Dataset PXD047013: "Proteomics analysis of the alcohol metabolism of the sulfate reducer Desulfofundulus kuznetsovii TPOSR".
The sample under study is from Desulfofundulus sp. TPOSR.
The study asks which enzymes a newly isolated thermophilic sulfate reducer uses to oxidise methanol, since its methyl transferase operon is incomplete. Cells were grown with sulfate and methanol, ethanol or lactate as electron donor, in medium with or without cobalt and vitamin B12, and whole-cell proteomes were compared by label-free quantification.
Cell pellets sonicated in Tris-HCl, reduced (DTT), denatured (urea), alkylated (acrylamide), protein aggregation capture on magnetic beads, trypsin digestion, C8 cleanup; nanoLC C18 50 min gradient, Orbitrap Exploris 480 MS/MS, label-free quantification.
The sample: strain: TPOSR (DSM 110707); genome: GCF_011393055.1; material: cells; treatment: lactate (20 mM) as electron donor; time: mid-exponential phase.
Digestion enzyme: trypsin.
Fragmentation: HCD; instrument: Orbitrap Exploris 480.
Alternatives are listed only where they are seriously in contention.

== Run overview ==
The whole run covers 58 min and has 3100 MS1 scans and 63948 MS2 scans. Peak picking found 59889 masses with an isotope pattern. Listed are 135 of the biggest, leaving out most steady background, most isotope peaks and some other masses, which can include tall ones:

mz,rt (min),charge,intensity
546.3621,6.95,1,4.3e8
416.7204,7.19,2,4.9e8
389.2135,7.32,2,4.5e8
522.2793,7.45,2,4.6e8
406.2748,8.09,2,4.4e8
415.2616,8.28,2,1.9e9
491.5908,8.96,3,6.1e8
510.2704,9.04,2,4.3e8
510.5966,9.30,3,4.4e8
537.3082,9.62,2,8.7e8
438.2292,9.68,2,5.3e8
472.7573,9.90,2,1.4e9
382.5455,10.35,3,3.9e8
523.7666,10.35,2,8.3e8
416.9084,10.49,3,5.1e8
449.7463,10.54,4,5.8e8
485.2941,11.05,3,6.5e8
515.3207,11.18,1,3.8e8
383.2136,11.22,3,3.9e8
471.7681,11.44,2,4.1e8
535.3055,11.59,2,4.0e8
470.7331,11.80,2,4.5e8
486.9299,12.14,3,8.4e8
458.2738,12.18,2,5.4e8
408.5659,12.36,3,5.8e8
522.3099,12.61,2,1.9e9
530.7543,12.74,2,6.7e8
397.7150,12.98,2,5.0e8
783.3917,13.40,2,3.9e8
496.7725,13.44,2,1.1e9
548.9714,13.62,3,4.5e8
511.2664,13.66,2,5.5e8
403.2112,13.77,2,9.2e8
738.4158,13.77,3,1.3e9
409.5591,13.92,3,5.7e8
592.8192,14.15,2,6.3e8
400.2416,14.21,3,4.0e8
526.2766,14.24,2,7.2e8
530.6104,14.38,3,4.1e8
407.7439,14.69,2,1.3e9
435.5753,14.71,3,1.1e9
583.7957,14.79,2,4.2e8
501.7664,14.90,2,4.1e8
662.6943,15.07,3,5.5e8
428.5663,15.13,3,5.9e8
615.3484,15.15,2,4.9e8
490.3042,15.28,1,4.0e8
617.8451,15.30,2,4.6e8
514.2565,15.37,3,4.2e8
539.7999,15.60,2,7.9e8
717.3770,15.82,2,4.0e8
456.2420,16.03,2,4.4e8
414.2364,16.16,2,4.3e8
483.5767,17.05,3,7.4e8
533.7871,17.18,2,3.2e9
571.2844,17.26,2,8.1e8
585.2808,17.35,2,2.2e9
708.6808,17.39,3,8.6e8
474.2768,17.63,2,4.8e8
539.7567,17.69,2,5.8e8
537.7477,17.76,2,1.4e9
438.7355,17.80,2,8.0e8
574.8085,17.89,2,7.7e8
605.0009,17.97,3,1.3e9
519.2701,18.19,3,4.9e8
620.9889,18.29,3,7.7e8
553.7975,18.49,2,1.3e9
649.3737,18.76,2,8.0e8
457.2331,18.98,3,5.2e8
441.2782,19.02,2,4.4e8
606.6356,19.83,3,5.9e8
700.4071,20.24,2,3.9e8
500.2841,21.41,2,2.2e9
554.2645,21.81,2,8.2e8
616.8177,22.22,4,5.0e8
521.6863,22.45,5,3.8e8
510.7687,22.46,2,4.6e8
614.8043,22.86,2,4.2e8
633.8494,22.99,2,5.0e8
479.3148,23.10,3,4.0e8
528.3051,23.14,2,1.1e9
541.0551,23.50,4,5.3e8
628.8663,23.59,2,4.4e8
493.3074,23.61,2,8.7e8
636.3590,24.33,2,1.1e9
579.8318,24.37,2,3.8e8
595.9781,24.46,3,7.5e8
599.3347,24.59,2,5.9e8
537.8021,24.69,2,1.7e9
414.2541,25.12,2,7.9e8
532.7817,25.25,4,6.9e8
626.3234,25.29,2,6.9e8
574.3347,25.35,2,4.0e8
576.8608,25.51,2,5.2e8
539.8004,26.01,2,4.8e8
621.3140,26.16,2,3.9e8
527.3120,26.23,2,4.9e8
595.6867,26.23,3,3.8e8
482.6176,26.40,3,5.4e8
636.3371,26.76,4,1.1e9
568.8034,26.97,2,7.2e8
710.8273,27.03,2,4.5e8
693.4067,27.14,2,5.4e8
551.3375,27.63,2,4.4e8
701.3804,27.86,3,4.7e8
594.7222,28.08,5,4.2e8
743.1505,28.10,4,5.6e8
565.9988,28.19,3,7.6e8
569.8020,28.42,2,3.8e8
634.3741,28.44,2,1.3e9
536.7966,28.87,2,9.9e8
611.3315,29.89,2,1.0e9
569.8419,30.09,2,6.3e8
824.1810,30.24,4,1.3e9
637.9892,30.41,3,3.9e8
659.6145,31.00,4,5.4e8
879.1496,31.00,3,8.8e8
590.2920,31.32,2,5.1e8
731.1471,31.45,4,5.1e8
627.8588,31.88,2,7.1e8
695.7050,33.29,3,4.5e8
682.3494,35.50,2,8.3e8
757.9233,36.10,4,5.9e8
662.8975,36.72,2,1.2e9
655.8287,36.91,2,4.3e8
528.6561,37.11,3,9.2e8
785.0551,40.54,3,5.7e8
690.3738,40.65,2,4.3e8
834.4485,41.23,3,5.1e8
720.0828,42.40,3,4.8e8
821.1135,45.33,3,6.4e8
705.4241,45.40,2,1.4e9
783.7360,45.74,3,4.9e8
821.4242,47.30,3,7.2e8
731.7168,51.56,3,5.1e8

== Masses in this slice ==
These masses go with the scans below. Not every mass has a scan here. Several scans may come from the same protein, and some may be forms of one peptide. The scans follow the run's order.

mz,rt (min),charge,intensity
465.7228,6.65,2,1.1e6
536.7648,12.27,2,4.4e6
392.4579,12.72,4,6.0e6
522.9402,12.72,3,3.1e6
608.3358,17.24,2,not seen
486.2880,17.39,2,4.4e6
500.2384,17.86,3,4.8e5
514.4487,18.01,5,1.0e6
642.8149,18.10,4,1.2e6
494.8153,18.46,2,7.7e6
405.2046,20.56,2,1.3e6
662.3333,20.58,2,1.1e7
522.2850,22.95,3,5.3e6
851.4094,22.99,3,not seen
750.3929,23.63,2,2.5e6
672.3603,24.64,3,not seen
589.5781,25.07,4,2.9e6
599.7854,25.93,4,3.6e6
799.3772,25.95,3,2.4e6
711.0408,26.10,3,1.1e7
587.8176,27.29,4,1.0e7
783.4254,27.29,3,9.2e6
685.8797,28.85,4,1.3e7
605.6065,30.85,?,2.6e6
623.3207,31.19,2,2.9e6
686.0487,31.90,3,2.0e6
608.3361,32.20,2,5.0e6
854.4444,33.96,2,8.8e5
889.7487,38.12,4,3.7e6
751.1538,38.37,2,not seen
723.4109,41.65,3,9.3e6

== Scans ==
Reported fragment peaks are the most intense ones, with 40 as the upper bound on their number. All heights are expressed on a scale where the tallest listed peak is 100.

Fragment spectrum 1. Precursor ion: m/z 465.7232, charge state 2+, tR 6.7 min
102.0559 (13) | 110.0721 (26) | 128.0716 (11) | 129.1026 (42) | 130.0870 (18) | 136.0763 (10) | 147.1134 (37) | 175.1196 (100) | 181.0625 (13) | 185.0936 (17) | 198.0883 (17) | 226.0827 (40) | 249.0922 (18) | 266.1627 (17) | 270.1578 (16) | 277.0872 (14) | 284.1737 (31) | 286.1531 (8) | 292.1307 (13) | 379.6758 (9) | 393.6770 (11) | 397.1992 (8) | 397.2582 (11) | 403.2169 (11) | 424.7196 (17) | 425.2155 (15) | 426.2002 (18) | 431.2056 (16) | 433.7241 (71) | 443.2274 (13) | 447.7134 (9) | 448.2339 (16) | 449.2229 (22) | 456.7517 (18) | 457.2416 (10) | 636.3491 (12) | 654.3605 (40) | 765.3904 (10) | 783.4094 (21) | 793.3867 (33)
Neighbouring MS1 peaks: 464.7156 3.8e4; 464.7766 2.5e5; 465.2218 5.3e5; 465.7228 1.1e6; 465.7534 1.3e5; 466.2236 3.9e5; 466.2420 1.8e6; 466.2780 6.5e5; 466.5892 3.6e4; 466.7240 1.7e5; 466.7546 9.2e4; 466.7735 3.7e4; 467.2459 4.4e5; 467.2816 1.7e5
Ion assignments:
ion	m/z
immonium E	102.06
immonium H	110.07
y1-H2O	129.10
y1-NH3	130.09
y1	147.11
a2	249.09
y2-H2O	266.16
b2	277.09
y2	284.17
y3	397.26
parent-CH4SO++	433.72
y5-H2O	636.35
y5	654.36
y6-H2O	765.39
y6	783.41
Leading candidate: M(+15.99)EEQLHK, 0.99
From: Phenylalanine--tRNA ligase alpha subunit (pheS, A0A1M6F6U9, Desulfofundulus thermosubterraneus)

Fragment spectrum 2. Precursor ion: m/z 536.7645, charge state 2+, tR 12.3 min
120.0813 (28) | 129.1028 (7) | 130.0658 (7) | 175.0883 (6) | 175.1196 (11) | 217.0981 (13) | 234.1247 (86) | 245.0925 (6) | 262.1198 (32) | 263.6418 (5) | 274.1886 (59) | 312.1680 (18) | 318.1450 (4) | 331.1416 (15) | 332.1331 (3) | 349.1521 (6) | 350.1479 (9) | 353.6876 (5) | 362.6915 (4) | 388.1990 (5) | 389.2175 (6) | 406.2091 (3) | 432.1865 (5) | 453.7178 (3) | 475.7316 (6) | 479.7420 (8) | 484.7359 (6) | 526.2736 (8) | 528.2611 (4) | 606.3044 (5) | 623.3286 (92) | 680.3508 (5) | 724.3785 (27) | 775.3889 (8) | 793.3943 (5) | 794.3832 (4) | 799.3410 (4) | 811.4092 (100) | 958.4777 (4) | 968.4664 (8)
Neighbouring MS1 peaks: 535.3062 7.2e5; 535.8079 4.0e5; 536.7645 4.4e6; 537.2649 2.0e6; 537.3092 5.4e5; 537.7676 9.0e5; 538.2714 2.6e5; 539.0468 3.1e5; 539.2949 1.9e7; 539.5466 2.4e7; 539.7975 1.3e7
Ion assignments:
ion	m/z
immonium F	120.08
y1	175.12
a2	234.12
b2-NH3	245.09
b2	262.12
y4++	263.64
y2	274.19
y5++	312.17
b3-H2O	331.14
b3	349.15
internal PHD	350.15
y6-H2O++	353.69
y6++	362.69
y3	389.22
y7++	406.21
b4-H2O	432.19
y8++	479.74
y4	526.27
y5-NH3	606.30
y5	623.33
y6	724.38
y7-H2O	793.39
y7-NH3	794.38
b7	799.34
y7	811.41
y8	958.48
Leading candidate: NFSTPHDVR, 0.99
From: RNA polymerase, sigma 54 subunit, RpoN/SigL (SAMN02745219_00589, A0A1M6C491, Desulfofundulus thermosubterraneus)

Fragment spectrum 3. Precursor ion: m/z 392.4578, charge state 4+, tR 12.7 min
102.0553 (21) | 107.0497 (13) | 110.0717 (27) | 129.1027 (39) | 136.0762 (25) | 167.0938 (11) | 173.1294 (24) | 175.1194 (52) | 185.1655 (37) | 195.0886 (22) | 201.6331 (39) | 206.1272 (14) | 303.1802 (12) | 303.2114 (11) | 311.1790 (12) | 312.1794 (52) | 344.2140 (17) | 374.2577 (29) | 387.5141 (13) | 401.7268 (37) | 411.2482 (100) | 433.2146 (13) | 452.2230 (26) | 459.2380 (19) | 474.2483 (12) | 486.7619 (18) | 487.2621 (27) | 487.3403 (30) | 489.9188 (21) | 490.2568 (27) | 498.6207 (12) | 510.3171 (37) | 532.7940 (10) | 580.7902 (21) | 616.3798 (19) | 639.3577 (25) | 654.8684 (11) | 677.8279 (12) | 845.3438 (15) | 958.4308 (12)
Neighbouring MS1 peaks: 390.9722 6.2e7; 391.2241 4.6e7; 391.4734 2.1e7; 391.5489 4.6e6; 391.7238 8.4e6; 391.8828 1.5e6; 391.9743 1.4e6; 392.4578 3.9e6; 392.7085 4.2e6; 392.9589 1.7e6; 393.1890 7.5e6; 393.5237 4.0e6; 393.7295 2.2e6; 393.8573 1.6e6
Ion assignments:
ion	m/z
immonium E	102.06
immonium H	110.07
immonium Y	136.08
internal GH-CO	167.09
y1	175.12
a2	185.17
internal GH	195.09
y3++	206.13
y5-H2O++	311.18
y2	312.18
y3	411.25
y10+++	433.21
y11+++	452.22
y12+++	489.92
y12+++ M+1	490.26
y4	510.32
y9++	580.79
y5	639.36
y11++	677.83
Leading candidate: VLGHKDYDEVVHR, 0.99
From: Glutamate 5-kinase (proB, A0A1M6FHX1, Desulfofundulus thermosubterraneus)

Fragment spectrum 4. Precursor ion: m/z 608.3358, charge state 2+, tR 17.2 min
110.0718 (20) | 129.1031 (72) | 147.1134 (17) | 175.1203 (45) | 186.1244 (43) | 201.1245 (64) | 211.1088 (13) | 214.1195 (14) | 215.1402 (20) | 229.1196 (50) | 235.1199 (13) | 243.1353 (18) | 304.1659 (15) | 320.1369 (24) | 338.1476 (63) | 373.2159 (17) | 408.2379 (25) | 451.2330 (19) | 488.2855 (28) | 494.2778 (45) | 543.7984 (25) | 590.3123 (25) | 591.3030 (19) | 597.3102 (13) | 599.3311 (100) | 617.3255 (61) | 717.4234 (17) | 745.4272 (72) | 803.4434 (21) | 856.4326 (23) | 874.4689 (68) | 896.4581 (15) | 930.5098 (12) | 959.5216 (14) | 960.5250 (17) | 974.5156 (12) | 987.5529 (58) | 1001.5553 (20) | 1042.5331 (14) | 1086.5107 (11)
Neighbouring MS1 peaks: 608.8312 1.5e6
Ion assignments:
ion	m/z
y1	175.12
a2	201.12
b2-H2O	211.11
internal LE-CO	215.14
b2	229.12
internal LE	243.14
y2	304.17
y6++	373.22
y4	488.29
y8++	494.28
parent-H2O++	599.33
y5	617.33
y6	745.43
y7	874.47
y8	987.55
Leading candidate: EVLEKELAER, 0.99
From: Phenylalanine--tRNA ligase alpha subunit (pheS, A0A1M6F6U9, Desulfofundulus thermosubterraneus)

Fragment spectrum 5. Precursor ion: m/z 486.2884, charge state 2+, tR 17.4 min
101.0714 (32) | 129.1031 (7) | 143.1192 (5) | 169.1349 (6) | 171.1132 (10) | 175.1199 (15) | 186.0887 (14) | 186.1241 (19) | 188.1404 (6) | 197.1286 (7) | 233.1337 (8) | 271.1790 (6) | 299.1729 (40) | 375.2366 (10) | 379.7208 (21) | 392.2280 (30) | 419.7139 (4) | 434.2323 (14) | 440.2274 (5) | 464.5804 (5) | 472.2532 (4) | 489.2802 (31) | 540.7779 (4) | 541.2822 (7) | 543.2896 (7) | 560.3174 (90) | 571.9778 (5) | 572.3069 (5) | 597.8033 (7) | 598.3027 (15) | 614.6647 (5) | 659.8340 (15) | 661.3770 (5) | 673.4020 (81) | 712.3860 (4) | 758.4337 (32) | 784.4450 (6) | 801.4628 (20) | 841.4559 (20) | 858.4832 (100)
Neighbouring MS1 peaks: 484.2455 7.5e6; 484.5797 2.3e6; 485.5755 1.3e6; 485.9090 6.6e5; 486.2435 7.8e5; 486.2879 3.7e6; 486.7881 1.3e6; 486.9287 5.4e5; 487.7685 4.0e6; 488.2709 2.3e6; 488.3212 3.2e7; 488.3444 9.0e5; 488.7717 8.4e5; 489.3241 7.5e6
Ion assignments:
ion	m/z
immonium Q	101.07
a2	143.12
b2	171.11
y1	175.12
internal GQ	186.09
a3	271.18
b3	299.17
y3	375.24
y7-H2O++	392.23
y4-NH3	472.25
y4	489.28
y5-NH3	543.29
y5	560.32
y6	673.40
y7	801.46
y8-NH3	841.46
y8	858.48
Leading candidate: IGQLANSIR, 0.99
From: Phenylalanine--tRNA ligase alpha subunit (pheS, A0A1M6F6U9, Desulfofundulus thermosubterraneus)

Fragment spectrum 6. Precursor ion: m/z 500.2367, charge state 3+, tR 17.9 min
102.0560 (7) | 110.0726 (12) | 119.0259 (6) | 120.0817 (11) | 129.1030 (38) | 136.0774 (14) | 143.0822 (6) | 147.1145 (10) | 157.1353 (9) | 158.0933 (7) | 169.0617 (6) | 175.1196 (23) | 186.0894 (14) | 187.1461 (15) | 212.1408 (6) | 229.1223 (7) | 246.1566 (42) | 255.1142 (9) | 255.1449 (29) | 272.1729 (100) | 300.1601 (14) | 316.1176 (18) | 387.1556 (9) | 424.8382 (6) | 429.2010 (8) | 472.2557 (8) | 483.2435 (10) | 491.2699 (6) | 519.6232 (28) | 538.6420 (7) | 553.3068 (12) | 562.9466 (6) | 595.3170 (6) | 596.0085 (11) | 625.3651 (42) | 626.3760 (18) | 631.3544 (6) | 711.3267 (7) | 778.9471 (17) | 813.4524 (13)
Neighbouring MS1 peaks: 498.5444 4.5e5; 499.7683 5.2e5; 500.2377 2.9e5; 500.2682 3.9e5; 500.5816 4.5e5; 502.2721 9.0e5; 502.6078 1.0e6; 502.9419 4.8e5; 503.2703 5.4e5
Ion assignments: no ion series assigned
Leading candidate: none found

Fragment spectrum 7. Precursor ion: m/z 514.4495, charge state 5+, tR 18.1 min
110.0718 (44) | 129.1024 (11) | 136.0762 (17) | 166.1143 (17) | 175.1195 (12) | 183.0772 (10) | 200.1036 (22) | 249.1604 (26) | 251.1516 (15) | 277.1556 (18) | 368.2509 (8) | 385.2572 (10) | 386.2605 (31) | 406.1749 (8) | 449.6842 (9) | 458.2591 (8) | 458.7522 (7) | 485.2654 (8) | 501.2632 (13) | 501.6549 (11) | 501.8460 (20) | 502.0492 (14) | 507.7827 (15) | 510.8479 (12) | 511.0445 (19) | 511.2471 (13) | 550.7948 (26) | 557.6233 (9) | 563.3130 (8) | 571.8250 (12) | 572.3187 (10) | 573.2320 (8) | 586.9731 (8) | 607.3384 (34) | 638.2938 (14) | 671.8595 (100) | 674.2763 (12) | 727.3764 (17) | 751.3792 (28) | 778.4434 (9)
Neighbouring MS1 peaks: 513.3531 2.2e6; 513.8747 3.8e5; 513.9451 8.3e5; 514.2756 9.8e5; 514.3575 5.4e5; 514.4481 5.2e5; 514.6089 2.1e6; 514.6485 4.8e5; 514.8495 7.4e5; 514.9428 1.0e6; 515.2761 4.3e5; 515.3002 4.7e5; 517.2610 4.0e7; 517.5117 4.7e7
Ion assignments:
ion	m/z
immonium H	110.07
y2++	166.11
y1	175.12
b7++	406.17
b8++	449.68
y8++	458.26
y9++	507.78
parent-H2O^5	510.85
parent-NH3^5	511.04
parent-NH3^5 M+1	511.25
y14+++	557.62
y10-NH3++	563.31
y10++	571.83
b5	573.23
b6	674.28
Leading candidate: RDDDATHSPM(+15.99)FHQVEGLAVDRR, 0.90
From: Phenylalanine--tRNA ligase alpha subunit (pheS, A0A1M6F6U9, Desulfofundulus thermosubterraneus)

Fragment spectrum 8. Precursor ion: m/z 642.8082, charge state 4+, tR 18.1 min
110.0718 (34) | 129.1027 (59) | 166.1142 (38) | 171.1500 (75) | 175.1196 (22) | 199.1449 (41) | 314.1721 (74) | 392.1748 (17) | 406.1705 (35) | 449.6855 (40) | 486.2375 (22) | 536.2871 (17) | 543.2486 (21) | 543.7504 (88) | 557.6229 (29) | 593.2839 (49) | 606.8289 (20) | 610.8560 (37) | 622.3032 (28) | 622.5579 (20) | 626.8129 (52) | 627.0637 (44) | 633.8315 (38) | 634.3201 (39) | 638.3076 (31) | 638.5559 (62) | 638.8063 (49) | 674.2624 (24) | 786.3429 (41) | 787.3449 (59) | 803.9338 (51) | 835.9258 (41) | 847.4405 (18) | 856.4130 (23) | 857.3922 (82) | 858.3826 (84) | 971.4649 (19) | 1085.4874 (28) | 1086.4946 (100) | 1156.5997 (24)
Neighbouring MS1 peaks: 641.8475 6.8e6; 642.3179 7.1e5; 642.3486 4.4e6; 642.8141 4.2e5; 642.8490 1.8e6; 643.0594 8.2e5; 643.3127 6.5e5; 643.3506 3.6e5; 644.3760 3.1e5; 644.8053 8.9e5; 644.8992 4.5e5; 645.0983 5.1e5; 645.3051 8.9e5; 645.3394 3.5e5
Same neutral mass as scan 7, at another charge and at about the same time. The peaks in common include that scan's b7++, b8++, y1, y2++ and y14+++.
Ion assignments:
ion	m/z
immonium H	110.07
y2++	166.11
y1	175.12
b7++	406.17
b8++	449.69
y14+++	557.62
parent-H2O++++	638.31
parent-NH3++++	638.56
parent-NH3++++ M+1	638.81
y14++	835.93
Leading candidate: RDDDATHSPM(+15.99)FHQVEGLAVDRR, 0.60; else something else, 0.40
From: Phenylalanine--tRNA ligase alpha subunit (pheS, A0A1M6F6U9, Desulfofundulus thermosubterraneus), if the peptide is right

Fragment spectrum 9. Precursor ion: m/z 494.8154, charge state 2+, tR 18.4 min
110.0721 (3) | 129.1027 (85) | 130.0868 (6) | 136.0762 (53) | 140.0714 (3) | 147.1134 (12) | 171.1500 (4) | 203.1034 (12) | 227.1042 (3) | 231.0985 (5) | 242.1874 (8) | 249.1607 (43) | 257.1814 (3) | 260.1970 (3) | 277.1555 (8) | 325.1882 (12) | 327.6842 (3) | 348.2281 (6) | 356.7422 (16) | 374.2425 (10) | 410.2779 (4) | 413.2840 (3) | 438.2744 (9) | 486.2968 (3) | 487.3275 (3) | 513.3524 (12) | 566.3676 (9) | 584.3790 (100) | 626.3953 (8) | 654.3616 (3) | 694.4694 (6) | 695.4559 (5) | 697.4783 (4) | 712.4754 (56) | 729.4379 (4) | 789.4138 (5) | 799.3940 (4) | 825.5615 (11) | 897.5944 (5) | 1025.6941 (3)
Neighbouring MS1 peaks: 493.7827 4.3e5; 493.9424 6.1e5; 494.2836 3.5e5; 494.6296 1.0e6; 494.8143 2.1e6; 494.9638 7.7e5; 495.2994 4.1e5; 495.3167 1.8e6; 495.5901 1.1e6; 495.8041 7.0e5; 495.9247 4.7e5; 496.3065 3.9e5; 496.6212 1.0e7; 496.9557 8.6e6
Ion assignments:
ion	m/z
y1-H2O	129.10
y1-NH3	130.09
immonium Y	136.08
y1	147.11
y2-H2O	242.19
a2	249.16
y2	260.20
b2	277.16
internal PLN	325.19
y6-NH3++	348.23
y6++	356.74
y3	374.24
y7++	413.28
internal PLNL	438.27
parent-NH3++	486.30
y4	487.33
y5	584.38
y6-NH3	695.46
y6	712.48
b6	729.44
y7	825.56
Leading candidate: YLKPLNLK, 0.99
From: RNA polymerase, sigma 54 subunit, RpoN/SigL (SAMN02745219_00589, A0A1M6C491, Desulfofundulus thermosubterraneus)

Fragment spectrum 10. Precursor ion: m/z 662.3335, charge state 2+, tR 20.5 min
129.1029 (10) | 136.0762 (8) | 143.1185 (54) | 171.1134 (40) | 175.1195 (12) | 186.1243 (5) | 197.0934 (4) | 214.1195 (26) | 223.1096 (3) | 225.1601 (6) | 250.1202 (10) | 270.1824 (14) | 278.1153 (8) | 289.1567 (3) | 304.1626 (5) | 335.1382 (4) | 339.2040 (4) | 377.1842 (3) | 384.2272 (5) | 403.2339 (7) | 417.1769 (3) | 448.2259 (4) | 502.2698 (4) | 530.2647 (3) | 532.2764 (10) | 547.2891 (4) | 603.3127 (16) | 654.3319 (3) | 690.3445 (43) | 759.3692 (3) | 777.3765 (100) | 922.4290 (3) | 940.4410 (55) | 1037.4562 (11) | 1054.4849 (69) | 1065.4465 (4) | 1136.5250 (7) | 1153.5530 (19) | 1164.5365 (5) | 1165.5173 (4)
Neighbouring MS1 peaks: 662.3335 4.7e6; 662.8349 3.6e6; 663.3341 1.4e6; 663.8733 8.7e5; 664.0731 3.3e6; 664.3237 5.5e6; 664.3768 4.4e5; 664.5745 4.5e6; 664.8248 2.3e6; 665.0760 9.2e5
Ion assignments:
ion	m/z
immonium Y	136.08
a2	143.12
b2	171.11
y1	175.12
internal VN-CO	186.12
internal VN	214.12
internal NY-CO	250.12
b3	270.18
internal NY	278.12
y2	304.16
internal VNY	377.18
b4	384.23
y3	403.23
b5-NH3	530.26
y4	532.28
b5	547.29
y5	603.31
y6	690.34
y7-H2O	759.37
y7	777.38
y8-H2O	922.43
y8	940.44
y9-NH3	1037.46
y9	1054.48
y10-NH3	1136.53
y10	1153.55
Leading candidate: GIVNYSSAEVER, 0.99
From: Glutamate 5-kinase (proB, A0A1M6FHX1, Desulfofundulus thermosubterraneus)

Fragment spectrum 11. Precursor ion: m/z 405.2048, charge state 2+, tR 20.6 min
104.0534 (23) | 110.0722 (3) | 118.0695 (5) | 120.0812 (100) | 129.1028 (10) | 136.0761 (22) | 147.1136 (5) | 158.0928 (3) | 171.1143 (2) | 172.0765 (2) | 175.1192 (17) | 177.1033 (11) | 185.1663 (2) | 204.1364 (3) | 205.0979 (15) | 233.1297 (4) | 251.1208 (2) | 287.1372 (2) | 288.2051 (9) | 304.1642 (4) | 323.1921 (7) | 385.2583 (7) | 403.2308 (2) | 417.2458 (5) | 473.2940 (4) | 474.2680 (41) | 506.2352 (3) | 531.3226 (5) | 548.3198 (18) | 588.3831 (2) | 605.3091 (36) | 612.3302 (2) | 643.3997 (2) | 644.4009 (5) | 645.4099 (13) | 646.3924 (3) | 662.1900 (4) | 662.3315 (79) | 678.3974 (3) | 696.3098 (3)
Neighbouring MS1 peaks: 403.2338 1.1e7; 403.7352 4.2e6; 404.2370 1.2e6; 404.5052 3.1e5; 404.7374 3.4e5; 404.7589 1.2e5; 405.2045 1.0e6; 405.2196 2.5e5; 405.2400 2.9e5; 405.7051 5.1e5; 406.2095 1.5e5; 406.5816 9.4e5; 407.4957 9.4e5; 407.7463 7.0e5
Ion assignments:
ion	m/z
immonium M	104.05
immonium F	120.08
y1-NH3	158.09
internal GI	171.11
y1	175.12
a2	177.10
b2	205.10
y2-NH3	287.14
y2	304.16
y3	417.25
y4	474.27
y5	605.31
y6	662.33
Leading candidate: FGMGIER, 0.99
From: Phenylalanine--tRNA ligase alpha subunit (pheS, A0A1M6F6U9, Desulfofundulus thermosubterraneus)

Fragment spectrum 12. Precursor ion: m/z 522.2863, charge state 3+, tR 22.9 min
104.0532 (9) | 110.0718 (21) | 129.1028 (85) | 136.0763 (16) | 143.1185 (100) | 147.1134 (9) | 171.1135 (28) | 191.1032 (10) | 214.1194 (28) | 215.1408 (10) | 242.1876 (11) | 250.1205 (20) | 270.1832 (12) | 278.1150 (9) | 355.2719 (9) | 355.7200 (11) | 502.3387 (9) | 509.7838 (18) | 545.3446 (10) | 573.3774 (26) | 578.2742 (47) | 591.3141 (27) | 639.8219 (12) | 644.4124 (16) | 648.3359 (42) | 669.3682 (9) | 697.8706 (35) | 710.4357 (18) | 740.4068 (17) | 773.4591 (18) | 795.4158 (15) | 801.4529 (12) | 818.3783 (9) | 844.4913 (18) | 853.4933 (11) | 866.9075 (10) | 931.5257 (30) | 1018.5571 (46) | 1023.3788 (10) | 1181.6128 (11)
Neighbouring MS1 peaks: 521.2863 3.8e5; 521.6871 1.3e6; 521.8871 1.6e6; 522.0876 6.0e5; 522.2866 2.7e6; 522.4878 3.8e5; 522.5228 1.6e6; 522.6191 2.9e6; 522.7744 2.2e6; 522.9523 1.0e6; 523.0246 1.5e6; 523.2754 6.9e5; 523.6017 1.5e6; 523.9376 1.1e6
Compared with scan 10, the neutral mass is about 241.18 Da heavier. The peaks in common include scan 10's b2 and b3. Moved by the same mass: that scan's y2 to 545.34 (y4 here), y3 to 644.41 (y5 here), y4 to 773.46 (y6 here), y5 to 844.49 (y7 here), y6 to 931.53 (y8 here).
Ion assignments:
ion	m/z
y1-H2O	129.10
immonium Y	136.08
a2	143.12
y1	147.11
b2	171.11
internal VN	214.12
a3	242.19
internal NY-CO	250.12
b3	270.18
internal NY	278.12
y9++	509.78
y4	545.34
y10++	591.31
y11-NH3++	639.82
y5	644.41
y11++	648.34
y12++	697.87
y6	773.46
y7	844.49
y8	931.53
y9	1018.56
y10	1181.61
Leading candidate: GIVNYSSAEVERIK, 0.99
From: Glutamate 5-kinase (proB, A0A1M6FHX1, Desulfofundulus thermosubterraneus)

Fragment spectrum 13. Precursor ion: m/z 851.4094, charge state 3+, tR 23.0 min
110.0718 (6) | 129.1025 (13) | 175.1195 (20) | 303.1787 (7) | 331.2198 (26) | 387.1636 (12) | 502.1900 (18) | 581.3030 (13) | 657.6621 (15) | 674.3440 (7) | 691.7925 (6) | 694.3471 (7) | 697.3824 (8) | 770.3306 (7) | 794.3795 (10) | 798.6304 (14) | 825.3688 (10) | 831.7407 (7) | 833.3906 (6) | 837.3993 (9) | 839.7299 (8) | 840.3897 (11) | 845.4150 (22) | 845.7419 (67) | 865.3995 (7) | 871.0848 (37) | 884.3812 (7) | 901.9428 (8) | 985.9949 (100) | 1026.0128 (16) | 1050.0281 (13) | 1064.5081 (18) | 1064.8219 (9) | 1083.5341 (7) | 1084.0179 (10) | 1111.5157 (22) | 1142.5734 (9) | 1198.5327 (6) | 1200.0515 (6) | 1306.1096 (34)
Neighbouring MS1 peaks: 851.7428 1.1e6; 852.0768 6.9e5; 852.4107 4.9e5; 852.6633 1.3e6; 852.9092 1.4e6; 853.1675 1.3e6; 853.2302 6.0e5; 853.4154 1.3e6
Ion assignments:
ion	m/z
immonium H	110.07
y1	175.12
y2	331.22
b3	387.16
b4	502.19
parent-H2O+++	845.42
parent-NH3+++	845.74
y18++	1026.01
y19++	1083.53
b20++	1111.52
Leading candidate: RDDDATHSPMFHQVEGLAVDRR, 0.60; else something else, 0.40
From: Phenylalanine--tRNA ligase alpha subunit (pheS, A0A1M6F6U9, Desulfofundulus thermosubterraneus), if the peptide is right

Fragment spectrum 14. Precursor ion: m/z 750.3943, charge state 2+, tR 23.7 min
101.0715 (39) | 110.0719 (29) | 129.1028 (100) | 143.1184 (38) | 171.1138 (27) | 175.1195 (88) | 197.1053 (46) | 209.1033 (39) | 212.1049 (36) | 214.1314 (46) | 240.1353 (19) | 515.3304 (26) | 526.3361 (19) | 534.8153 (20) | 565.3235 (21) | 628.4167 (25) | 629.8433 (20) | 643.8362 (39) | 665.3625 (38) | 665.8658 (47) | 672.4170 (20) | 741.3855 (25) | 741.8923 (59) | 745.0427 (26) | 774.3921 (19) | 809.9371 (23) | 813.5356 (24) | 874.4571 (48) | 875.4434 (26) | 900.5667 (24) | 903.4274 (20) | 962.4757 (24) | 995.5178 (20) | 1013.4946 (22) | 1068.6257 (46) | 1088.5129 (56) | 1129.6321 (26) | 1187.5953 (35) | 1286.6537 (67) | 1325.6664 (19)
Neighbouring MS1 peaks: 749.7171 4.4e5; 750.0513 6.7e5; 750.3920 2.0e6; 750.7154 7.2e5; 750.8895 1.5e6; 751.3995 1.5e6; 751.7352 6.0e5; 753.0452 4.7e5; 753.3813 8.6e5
Ion assignments:
ion	m/z
immonium Q	101.07
y1	175.12
b2-NH3	197.11
b2	214.13
y11++	643.84
parent-H2O++	741.39
y7	875.44
y8	962.48
b9	1013.49
y11	1286.65
b12	1325.67
Leading candidate: GRPNLSQMEQLAR, 0.85; else something else, 0.15
From: Glutamate 5-kinase (proB, A0A1M6FHX1, Desulfofundulus thermosubterraneus)

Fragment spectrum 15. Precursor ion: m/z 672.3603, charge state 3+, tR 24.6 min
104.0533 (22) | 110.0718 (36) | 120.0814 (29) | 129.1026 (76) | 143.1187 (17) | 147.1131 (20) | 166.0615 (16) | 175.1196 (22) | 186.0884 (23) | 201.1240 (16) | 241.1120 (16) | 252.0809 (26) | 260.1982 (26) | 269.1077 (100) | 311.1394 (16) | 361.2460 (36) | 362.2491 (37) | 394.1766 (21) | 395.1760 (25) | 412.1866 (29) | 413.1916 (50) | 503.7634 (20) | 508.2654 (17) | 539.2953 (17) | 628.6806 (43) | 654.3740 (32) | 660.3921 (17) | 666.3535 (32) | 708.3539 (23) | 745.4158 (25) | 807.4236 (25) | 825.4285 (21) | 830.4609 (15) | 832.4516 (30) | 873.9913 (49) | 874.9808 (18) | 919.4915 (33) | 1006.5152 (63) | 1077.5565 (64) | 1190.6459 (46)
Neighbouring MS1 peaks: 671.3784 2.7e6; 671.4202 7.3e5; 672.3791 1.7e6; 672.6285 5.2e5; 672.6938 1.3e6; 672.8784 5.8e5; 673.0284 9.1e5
Ion assignments:
ion	m/z
immonium M	104.05
immonium H	110.07
y1	175.12
y9++	503.76
parent-H2O+++	666.35
b7-H2O	708.35
y6	745.42
b8-H2O	807.42
b8	825.43
y16++	830.46
y7	832.45
y8	919.49
y9	1006.52
y10	1077.56
y11	1190.65
Leading candidate: M(+15.99)HAGIVTVLASSSEKDVVR, 0.85; else something else, 0.15
From: Glutamate 5-kinase (proB, A0A1M6FHX1, Desulfofundulus thermosubterraneus)

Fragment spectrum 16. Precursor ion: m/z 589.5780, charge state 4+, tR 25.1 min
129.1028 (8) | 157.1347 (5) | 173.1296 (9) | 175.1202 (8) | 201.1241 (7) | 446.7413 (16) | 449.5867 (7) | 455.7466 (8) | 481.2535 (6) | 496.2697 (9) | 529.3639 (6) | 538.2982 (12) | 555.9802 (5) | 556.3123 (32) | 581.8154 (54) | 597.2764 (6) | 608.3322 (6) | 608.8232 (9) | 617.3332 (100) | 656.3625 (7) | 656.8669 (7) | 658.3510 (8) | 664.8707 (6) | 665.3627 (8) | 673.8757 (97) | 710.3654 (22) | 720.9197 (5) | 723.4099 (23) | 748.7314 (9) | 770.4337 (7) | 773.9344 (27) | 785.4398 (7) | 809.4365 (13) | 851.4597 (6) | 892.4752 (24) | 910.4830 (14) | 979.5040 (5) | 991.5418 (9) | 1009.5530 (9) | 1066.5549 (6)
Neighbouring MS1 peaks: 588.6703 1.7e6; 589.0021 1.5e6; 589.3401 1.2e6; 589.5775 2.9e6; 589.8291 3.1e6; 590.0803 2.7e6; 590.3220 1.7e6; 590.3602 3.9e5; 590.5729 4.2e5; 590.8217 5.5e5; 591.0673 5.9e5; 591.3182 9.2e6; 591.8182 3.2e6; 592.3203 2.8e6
Ion assignments:
ion	m/z
a2	157.13
internal VT-CO	173.13
y1	175.12
internal VT	201.12
b9-H2O++	446.74
y12+++	449.59
b9++	455.75
b10-H2O++	496.27
y4	529.36
y9++	538.30
y10++	581.82
y11-H2O++	608.33
y11-NH3++	608.82
y11++	617.33
y12-H2O++	664.87
y12-NH3++	665.36
y12++	673.88
b7	710.37
y13++	723.41
y14++	773.93
b8	809.44
b9-H2O	892.48
b9	910.48
b10-H2O	991.54
b10	1009.55
Leading candidate: IAM(+15.99)HAGIVTVLASSSEKDVVRR, 0.90
From: Glutamate 5-kinase (proB, A0A1M6FHX1, Desulfofundulus thermosubterraneus)

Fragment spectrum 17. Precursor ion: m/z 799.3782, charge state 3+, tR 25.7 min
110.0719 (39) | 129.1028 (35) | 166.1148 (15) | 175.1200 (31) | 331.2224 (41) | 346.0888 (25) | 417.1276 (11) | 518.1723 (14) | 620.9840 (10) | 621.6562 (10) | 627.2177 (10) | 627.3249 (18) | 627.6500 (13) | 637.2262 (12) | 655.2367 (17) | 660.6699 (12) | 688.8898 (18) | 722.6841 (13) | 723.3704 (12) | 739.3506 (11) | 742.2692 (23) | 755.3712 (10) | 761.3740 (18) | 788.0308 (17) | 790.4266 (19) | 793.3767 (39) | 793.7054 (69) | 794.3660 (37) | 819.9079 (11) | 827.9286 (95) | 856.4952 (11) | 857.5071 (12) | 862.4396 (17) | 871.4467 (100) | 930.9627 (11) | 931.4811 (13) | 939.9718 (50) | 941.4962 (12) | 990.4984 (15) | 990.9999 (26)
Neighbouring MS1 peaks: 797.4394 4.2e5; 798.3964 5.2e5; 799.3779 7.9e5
Ion assignments:
ion	m/z
immonium H	110.07
y2++	166.11
y1	175.12
y2	331.22
b3	346.09
b4	417.13
b5	518.17
b6-H2O	637.23
b6	655.24
b7	742.27
parent-H2O+++	793.38
parent-NH3+++	793.71
y14++	827.93
y15-H2O++	862.44
y15++	871.45
y16-H2O++	930.96
y16++	939.97
y17++	990.50
y17++ M+1	991.00
Leading candidate: DDDATHSPMFHQVEGLAVDRR, 0.90
From: Phenylalanine--tRNA ligase alpha subunit (pheS, A0A1M6F6U9, Desulfofundulus thermosubterraneus)

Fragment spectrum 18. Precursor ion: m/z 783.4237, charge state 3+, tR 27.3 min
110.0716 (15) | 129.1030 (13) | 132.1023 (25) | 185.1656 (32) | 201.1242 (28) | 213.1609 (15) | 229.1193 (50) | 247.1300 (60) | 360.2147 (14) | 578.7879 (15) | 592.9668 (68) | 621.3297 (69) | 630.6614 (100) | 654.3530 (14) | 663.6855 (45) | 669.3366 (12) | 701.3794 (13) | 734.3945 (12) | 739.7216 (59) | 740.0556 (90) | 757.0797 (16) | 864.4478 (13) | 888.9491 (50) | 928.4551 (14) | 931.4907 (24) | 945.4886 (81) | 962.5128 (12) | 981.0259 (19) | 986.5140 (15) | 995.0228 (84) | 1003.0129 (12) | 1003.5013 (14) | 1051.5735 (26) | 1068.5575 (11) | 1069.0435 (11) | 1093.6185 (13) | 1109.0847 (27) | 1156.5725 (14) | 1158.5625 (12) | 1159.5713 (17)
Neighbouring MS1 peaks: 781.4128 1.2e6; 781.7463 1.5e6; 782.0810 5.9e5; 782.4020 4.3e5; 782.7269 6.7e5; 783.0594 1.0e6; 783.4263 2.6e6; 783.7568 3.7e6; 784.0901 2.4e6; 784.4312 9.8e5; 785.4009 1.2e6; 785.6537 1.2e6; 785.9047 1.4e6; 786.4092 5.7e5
Ion assignments:
ion	m/z
immonium H	110.07
y1	132.10
a2	185.17
b2	213.16
y2-H2O	229.12
y2	247.13
y3	360.21
b10++	578.79
b15++	888.95
b8	928.46
b16++	945.49
y16-H2O++	962.51
b17-NH3++	986.51
b17++	995.02
b18++	1051.57
y18++	1068.56
y9	1093.62
b19++	1109.08
b10	1156.57
Leading candidate: VLGHKDYDEVVHRNNLVLDI, 0.90
From: Glutamate 5-kinase (proB, A0A1M6FHX1, Desulfofundulus thermosubterraneus)

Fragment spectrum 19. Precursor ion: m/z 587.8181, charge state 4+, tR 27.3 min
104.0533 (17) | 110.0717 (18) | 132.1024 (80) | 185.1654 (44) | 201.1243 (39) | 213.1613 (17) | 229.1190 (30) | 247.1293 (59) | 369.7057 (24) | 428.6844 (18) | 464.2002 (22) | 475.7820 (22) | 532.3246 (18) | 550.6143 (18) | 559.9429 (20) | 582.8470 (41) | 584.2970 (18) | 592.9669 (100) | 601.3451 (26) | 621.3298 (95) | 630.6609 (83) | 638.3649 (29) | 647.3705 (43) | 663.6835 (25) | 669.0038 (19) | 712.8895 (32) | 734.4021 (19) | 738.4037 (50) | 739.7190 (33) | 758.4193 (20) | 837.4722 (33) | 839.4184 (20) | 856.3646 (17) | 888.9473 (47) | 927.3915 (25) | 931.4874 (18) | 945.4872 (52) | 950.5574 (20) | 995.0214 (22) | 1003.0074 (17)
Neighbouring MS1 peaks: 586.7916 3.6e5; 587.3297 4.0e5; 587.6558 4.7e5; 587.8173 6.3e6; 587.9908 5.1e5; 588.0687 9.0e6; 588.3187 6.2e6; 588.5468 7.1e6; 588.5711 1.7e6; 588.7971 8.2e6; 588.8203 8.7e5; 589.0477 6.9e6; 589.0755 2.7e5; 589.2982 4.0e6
The same neutral mass as scan 18, in a different charge state and at about the same time. Recurring here: that scan's b2, b15++, b16++, b17++, y1 and y2.
Ion assignments:
ion	m/z
immonium H	110.07
y1	132.10
a2	185.17
b2	213.16
y2-H2O	229.12
y2	247.13
b15+++	592.97
b16+++	630.66
b17+++	663.68
b19+++	739.72
b15++	888.95
b16++	945.49
b17++	995.02
Leading candidate: VLGHKDYDEVVHRNNLVLDI, 0.90
From: Glutamate 5-kinase (proB, A0A1M6FHX1, Desulfofundulus thermosubterraneus)

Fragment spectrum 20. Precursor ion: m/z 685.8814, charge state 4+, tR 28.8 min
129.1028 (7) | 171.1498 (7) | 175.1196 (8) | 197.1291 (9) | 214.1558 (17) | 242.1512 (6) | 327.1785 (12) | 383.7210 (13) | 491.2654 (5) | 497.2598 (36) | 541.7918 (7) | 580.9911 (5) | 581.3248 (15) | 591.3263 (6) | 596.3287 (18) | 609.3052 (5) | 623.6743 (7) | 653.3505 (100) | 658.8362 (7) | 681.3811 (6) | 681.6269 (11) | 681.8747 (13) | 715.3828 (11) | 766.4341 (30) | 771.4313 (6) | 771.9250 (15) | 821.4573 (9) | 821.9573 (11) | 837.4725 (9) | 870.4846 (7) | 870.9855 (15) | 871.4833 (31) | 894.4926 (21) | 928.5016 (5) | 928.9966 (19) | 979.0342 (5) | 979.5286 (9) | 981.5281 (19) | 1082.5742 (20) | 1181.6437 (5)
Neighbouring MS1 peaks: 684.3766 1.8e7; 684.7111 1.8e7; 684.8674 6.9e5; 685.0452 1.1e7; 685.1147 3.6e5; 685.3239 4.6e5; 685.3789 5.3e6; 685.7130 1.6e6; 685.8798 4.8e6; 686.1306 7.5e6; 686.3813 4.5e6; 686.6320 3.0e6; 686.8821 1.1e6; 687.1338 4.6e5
Ion assignments:
ion	m/z
y1	175.12
a2	214.16
b2	242.15
y6++	327.18
y7++	383.72
y10++	491.27
y4	497.26
y11++	541.79
y12++	591.33
y5	596.33
b11-NH3++	609.31
y6	653.35
b12-NH3++	658.84
parent-H2O++++	681.38
parent-NH3++++	681.63
parent-NH3++++ M+1	681.87
b13-NH3++	715.38
y7	766.43
b14-H2O++	771.43
b14-NH3++	771.93
b15-NH3++	821.46
b15-NH3++ M+1	821.96
y8	837.47
y25+++	871.48
y9	894.49
b19-H2O++	979.03
b19-NH3++	979.53
y10	981.53
y11	1082.57
y12	1181.64
Leading candidate: QLADLHNQGKEVLLVTSGAIGVGQHR, 0.90
From: Glutamate 5-kinase (proB, A0A1M6FHX1, Desulfofundulus thermosubterraneus)

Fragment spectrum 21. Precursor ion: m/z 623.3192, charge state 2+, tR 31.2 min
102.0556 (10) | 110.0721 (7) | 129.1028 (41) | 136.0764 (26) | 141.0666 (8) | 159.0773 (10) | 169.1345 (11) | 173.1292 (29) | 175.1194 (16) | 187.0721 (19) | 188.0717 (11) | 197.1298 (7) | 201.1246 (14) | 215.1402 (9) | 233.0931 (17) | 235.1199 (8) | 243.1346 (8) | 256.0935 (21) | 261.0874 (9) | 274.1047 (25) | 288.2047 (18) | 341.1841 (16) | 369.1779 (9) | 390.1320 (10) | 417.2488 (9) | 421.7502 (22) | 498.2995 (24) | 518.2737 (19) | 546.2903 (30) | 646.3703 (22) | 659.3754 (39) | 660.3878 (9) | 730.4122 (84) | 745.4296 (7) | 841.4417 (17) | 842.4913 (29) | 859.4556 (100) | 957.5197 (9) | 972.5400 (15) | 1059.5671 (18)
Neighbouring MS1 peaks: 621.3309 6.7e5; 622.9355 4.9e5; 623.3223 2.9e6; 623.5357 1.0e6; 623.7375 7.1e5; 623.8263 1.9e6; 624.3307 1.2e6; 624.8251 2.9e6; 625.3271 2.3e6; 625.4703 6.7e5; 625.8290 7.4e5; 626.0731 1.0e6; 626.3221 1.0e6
Ion assignments:
ion	m/z
immonium E	102.06
a2	159.08
internal SL-CO	173.13
y1	175.12
b2	187.07
internal SL	201.12
internal LE-CO	215.14
internal LE	243.13
b3-H2O	256.09
b3	274.10
y2	288.20
b4-H2O	369.18
y3	417.25
y4	546.29
y5	659.38
y6	730.41
y7-H2O	841.44
y7	859.46
y8	972.54
y9	1059.57
Leading candidate: ADSLEALEEIR, 0.90
From: Phenylalanine--tRNA ligase alpha subunit (pheS, A0A1M6F6U9, Desulfofundulus thermosubterraneus)

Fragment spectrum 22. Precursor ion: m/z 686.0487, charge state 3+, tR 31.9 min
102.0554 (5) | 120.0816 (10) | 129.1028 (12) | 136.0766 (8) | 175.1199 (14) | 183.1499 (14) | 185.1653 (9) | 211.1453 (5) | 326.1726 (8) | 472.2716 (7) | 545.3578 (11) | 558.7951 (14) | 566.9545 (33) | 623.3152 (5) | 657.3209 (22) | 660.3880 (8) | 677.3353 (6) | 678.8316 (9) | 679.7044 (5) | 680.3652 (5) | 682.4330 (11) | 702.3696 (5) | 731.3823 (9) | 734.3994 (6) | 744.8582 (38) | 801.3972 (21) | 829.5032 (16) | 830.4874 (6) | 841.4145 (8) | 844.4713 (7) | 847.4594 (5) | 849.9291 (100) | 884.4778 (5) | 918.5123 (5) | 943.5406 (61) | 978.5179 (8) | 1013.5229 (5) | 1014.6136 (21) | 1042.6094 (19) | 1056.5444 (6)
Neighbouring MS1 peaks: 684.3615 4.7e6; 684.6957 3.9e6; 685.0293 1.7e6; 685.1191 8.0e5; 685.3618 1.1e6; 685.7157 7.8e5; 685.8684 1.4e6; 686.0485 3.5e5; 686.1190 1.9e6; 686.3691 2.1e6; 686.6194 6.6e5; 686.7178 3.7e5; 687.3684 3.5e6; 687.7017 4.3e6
Ion assignments:
ion	m/z
a1	102.06
y1	175.12
parent-H2O+++	679.70
b16++	884.48
b10	1056.54
Leading candidate: EALARADSLEALEEIRIR as its M+1 isotope, 0.50; else something else, 0.50
From: Phenylalanine--tRNA ligase alpha subunit (pheS, A0A1M6F6U9, Desulfofundulus thermosubterraneus), if the peptide is right

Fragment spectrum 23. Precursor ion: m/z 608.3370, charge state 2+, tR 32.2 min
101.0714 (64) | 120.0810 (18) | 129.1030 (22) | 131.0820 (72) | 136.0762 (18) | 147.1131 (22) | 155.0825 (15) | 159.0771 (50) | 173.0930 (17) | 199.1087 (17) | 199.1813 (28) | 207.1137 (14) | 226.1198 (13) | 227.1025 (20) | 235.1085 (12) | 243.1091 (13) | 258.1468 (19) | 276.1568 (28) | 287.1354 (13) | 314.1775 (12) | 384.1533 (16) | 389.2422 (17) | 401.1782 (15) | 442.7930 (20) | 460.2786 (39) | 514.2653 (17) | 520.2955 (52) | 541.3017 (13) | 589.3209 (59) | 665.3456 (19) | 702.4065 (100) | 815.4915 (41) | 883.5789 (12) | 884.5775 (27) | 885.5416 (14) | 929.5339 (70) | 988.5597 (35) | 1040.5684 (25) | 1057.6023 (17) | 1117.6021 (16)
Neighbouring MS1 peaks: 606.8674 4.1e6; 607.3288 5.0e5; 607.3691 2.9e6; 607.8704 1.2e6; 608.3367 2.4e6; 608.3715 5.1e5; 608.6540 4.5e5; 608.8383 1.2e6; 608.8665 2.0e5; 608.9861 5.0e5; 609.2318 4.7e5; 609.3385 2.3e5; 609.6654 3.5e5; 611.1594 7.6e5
Ion assignments:
ion	m/z
y1-H2O	129.10
y1	147.11
y2-H2O	258.15
y2	276.16
b5++	314.18
b3-NH3	384.15
y3	389.24
b3	401.18
y4	460.28
b4	514.27
y5	589.32
y6	702.41
y7	815.49
Leading candidate: EDRLIEALEK, 0.99
From: Type II toxin-antitoxin system prevent-host-death family antitoxin (GFC01_16095, A0A6N7IV27, Desulfofundulus thermobenzoicus)

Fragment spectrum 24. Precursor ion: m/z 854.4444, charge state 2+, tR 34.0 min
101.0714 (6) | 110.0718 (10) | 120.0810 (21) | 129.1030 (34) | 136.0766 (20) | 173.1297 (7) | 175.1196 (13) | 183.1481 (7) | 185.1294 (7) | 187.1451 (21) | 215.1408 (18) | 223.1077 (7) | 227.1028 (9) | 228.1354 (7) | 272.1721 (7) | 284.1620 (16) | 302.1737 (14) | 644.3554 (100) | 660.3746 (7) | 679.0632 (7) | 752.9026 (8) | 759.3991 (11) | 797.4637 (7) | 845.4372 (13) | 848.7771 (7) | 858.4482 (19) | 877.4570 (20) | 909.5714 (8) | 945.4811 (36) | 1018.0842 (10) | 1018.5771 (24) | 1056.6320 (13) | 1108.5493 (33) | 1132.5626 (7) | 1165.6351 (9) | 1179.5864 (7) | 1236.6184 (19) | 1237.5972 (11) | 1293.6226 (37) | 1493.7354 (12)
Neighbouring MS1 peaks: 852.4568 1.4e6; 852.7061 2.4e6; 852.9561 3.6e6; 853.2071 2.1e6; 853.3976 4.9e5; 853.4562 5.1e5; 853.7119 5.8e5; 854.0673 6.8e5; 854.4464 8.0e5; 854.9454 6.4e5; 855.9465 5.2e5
Ion assignments:
ion	m/z
immonium F	120.08
immonium Y	136.08
y1	175.12
a2	187.15
b2	215.14
internal LGG	228.14
y2	272.17
b3-H2O	284.16
b3	302.17
y6	644.36
parent-H2O++	845.44
y8	858.45
y9	945.48
y10	1108.55
y11	1179.59
y12	1236.62
y13	1293.62
y15	1493.74
Leading candidate: TLSLGGAYSVDPGAFPR, 0.99
From: Nuclease SbcCD subunit D (sbcD, A0A1M6H9T6, Desulfofundulus thermosubterraneus)

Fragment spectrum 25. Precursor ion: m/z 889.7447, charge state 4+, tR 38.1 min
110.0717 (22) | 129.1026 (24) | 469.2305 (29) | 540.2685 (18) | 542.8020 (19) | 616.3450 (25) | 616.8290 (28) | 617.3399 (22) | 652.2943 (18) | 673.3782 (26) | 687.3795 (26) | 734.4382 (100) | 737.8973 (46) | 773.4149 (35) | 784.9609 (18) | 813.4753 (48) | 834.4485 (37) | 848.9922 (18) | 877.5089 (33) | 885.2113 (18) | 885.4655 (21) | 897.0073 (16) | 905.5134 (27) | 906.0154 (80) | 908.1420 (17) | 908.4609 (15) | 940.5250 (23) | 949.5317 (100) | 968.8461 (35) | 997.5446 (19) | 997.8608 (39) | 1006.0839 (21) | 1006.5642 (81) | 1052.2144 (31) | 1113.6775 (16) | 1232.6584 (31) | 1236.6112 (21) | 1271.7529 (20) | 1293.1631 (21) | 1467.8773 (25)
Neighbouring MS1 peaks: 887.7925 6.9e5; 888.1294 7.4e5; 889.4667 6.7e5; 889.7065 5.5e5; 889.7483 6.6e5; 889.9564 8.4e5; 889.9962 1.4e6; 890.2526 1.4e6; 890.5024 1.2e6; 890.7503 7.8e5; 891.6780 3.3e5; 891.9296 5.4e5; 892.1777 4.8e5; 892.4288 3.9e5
Ion assignments:
ion	m/z
immonium H	110.07
internal PELE	469.23
internal PELEA	540.27
b11++	616.83
b12++	673.38
y15++	734.44
b13++	737.90
b14++	773.41
y16++	784.96
y17++	813.48
y18++	848.99
y19++	877.51
y20-H2O++	897.01
b8	905.51
y20++	906.02
y21-H2O++	940.53
y21++	949.53
y22++	1006.08
b9	1006.56
y11	1113.68
b11	1232.66
y13	1271.75
y15	1467.88
Leading candidate: LIAEVHEITPELEALSGGAGTPVGTGGIVTKLQAAR, 0.90
From: Glutamate 5-kinase (proB, A0A1M6FHX1, Desulfofundulus thermosubterraneus)

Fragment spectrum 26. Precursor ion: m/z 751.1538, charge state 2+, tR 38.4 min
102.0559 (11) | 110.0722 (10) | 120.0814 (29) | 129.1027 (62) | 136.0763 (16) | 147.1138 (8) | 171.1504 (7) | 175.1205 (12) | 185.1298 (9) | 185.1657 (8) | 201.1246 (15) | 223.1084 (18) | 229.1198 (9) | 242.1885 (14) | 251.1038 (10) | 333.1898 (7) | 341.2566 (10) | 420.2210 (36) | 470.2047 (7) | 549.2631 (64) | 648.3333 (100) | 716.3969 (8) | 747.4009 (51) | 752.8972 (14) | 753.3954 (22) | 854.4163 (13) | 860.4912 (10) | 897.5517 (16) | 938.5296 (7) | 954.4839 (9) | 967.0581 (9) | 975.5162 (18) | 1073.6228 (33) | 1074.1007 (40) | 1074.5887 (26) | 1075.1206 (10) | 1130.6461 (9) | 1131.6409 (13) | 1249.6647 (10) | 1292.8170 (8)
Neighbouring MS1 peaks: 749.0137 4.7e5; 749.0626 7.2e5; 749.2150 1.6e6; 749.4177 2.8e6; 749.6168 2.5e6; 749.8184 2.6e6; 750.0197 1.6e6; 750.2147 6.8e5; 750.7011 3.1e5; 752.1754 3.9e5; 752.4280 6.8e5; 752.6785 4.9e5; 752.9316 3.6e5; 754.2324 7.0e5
Ion assignments: no ion series assigned
Leading candidate: unknown

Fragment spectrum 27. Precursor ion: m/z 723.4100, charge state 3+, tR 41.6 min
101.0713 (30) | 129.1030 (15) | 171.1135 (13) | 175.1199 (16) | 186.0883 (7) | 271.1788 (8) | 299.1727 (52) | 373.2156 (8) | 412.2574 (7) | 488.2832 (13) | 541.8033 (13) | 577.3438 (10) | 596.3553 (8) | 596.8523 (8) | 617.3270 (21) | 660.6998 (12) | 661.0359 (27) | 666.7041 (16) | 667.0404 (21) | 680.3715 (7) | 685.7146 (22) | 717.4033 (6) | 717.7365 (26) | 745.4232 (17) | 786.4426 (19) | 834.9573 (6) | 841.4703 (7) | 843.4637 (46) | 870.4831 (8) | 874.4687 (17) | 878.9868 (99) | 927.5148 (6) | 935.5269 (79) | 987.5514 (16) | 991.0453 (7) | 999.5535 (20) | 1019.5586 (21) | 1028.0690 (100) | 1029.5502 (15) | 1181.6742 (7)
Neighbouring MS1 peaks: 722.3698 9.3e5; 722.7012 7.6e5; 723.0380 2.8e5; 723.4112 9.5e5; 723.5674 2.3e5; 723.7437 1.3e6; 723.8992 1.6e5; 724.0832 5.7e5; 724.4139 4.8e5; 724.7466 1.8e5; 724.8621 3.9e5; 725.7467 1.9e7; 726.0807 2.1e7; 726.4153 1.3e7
Compared with scan 4, this peptide measures about 952.55 Da heavier. Recurring here: scan 4's y1, y4, y5, y6, y6++, y7 and y8. Moved by the same mass: scan 4's b2 to 1181.67 (b11 here).
Ion assignments:
ion	m/z
immonium Q	101.07
b2	171.11
y1	175.12
internal GQ	186.09
a3	271.18
b3	299.17
y6++	373.22
b4	412.26
y4	488.28
b10++	541.80
y5	617.33
y17+++	666.70
y17+++ M+1	667.04
y18+++	685.71
parent-H2O+++	717.40
parent-NH3+++	717.74
y6	745.42
y13++	786.44
y14-NH3++	834.96
y14++	843.46
y7	874.47
y15++	878.99
y16++	935.53
y8	987.55
y17-NH3++	991.05
y17++	999.55
y18-NH3++	1019.56
y18++	1028.07
b11	1181.67
Leading candidate: IGQLANSIREVLEKELAER, 0.99
From: Phenylalanine--tRNA ligase alpha subunit (pheS, A0A1M6F6U9, Desulfofundulus thermosubterraneus)

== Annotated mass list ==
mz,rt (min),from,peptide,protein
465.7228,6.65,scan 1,M(+15.99)EEQLHK,pheS
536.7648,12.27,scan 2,NFSTPHDVR,"RNA polymerase, sigma 54 subunit, RpoN/SigL (A0A1M6C491)"
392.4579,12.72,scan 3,VLGHKDYDEVVHR,proB
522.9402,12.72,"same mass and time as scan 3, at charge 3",VLGHKDYDEVVHR,proB
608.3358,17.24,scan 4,EVLEKELAER,pheS
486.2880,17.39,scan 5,IGQLANSIR,pheS
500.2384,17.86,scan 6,unknown,-
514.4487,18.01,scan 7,RDDDATHSPM(+15.99)FHQVEGLAVDRR,pheS
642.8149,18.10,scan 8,RDDDATHSPM(+15.99)FHQVEGLAVDRR (uncertain),"pheS, if the peptide is right"
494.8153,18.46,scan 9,YLKPLNLK,"RNA polymerase, sigma 54 subunit, RpoN/SigL (A0A1M6C491)"
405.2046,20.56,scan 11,FGMGIER,pheS
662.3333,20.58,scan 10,GIVNYSSAEVER,proB
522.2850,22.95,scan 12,GIVNYSSAEVERIK,proB
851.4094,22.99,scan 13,RDDDATHSPMFHQVEGLAVDRR (uncertain),"pheS, if the peptide is right"
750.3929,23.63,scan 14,GRPNLSQMEQLAR,proB
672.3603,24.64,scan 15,M(+15.99)HAGIVTVLASSSEKDVVR,proB
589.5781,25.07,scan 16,IAM(+15.99)HAGIVTVLASSSEKDVVRR,proB
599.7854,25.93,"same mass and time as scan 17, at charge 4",DDDATHSPMFHQVEGLAVDRR,pheS
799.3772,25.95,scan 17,DDDATHSPMFHQVEGLAVDRR,pheS
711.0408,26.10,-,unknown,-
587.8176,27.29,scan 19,VLGHKDYDEVVHRNNLVLDI,proB
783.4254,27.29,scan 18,VLGHKDYDEVVHRNNLVLDI,proB
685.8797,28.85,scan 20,QLADLHNQGKEVLLVTSGAIGVGQHR,proB
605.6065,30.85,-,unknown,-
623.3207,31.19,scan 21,ADSLEALEEIR,pheS
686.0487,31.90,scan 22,EALARADSLEALEEIRIR as its M+1 isotope (uncertain),"pheS, if the peptide is right"
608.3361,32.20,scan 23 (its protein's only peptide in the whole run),EDRLIEALEK,Type II toxin-antitoxin system prevent-host-death family antitoxin (A0A6N7IV27) (rests on one peptide)
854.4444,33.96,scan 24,TLSLGGAYSVDPGAFPR,sbcD
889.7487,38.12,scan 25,LIAEVHEITPELEALSGGAGTPVGTGGIVTKLQAAR,proB
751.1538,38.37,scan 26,unknown,-
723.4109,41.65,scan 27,IGQLANSIREVLEKELAER,pheS

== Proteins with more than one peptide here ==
- Scans 1, 4, 5, 7, 11, 17, 21 and 27: 8 peptides of Phenylalanine--tRNA ligase alpha subunit (pheS, A0A1M6F6U9, Desulfofundulus thermosubterraneus). These scans cover residues 1-7, 19-29, 57-75, 199-220 and 309-315 of its 340 residues. Scans 8, 13 and 22 may belong here too.
- Scans 2 and 9: 2 peptides of RNA polymerase, sigma 54 subunit, RpoN/SigL (SAMN02745219_00589, A0A1M6C491, Desulfofundulus thermosubterraneus). These scans cover residues 255-263 and 356-363 of its 471 residues.
- Scans 3, 10, 12, 14, 15, 16, 18, 19, 20 and 25: 9 peptides of Glutamate 5-kinase (proB, A0A1M6FHX1, Desulfofundulus thermosubterraneus). These scans cover residues 27-65, 193-250, 332-345 and 355-374 of its 374 residues.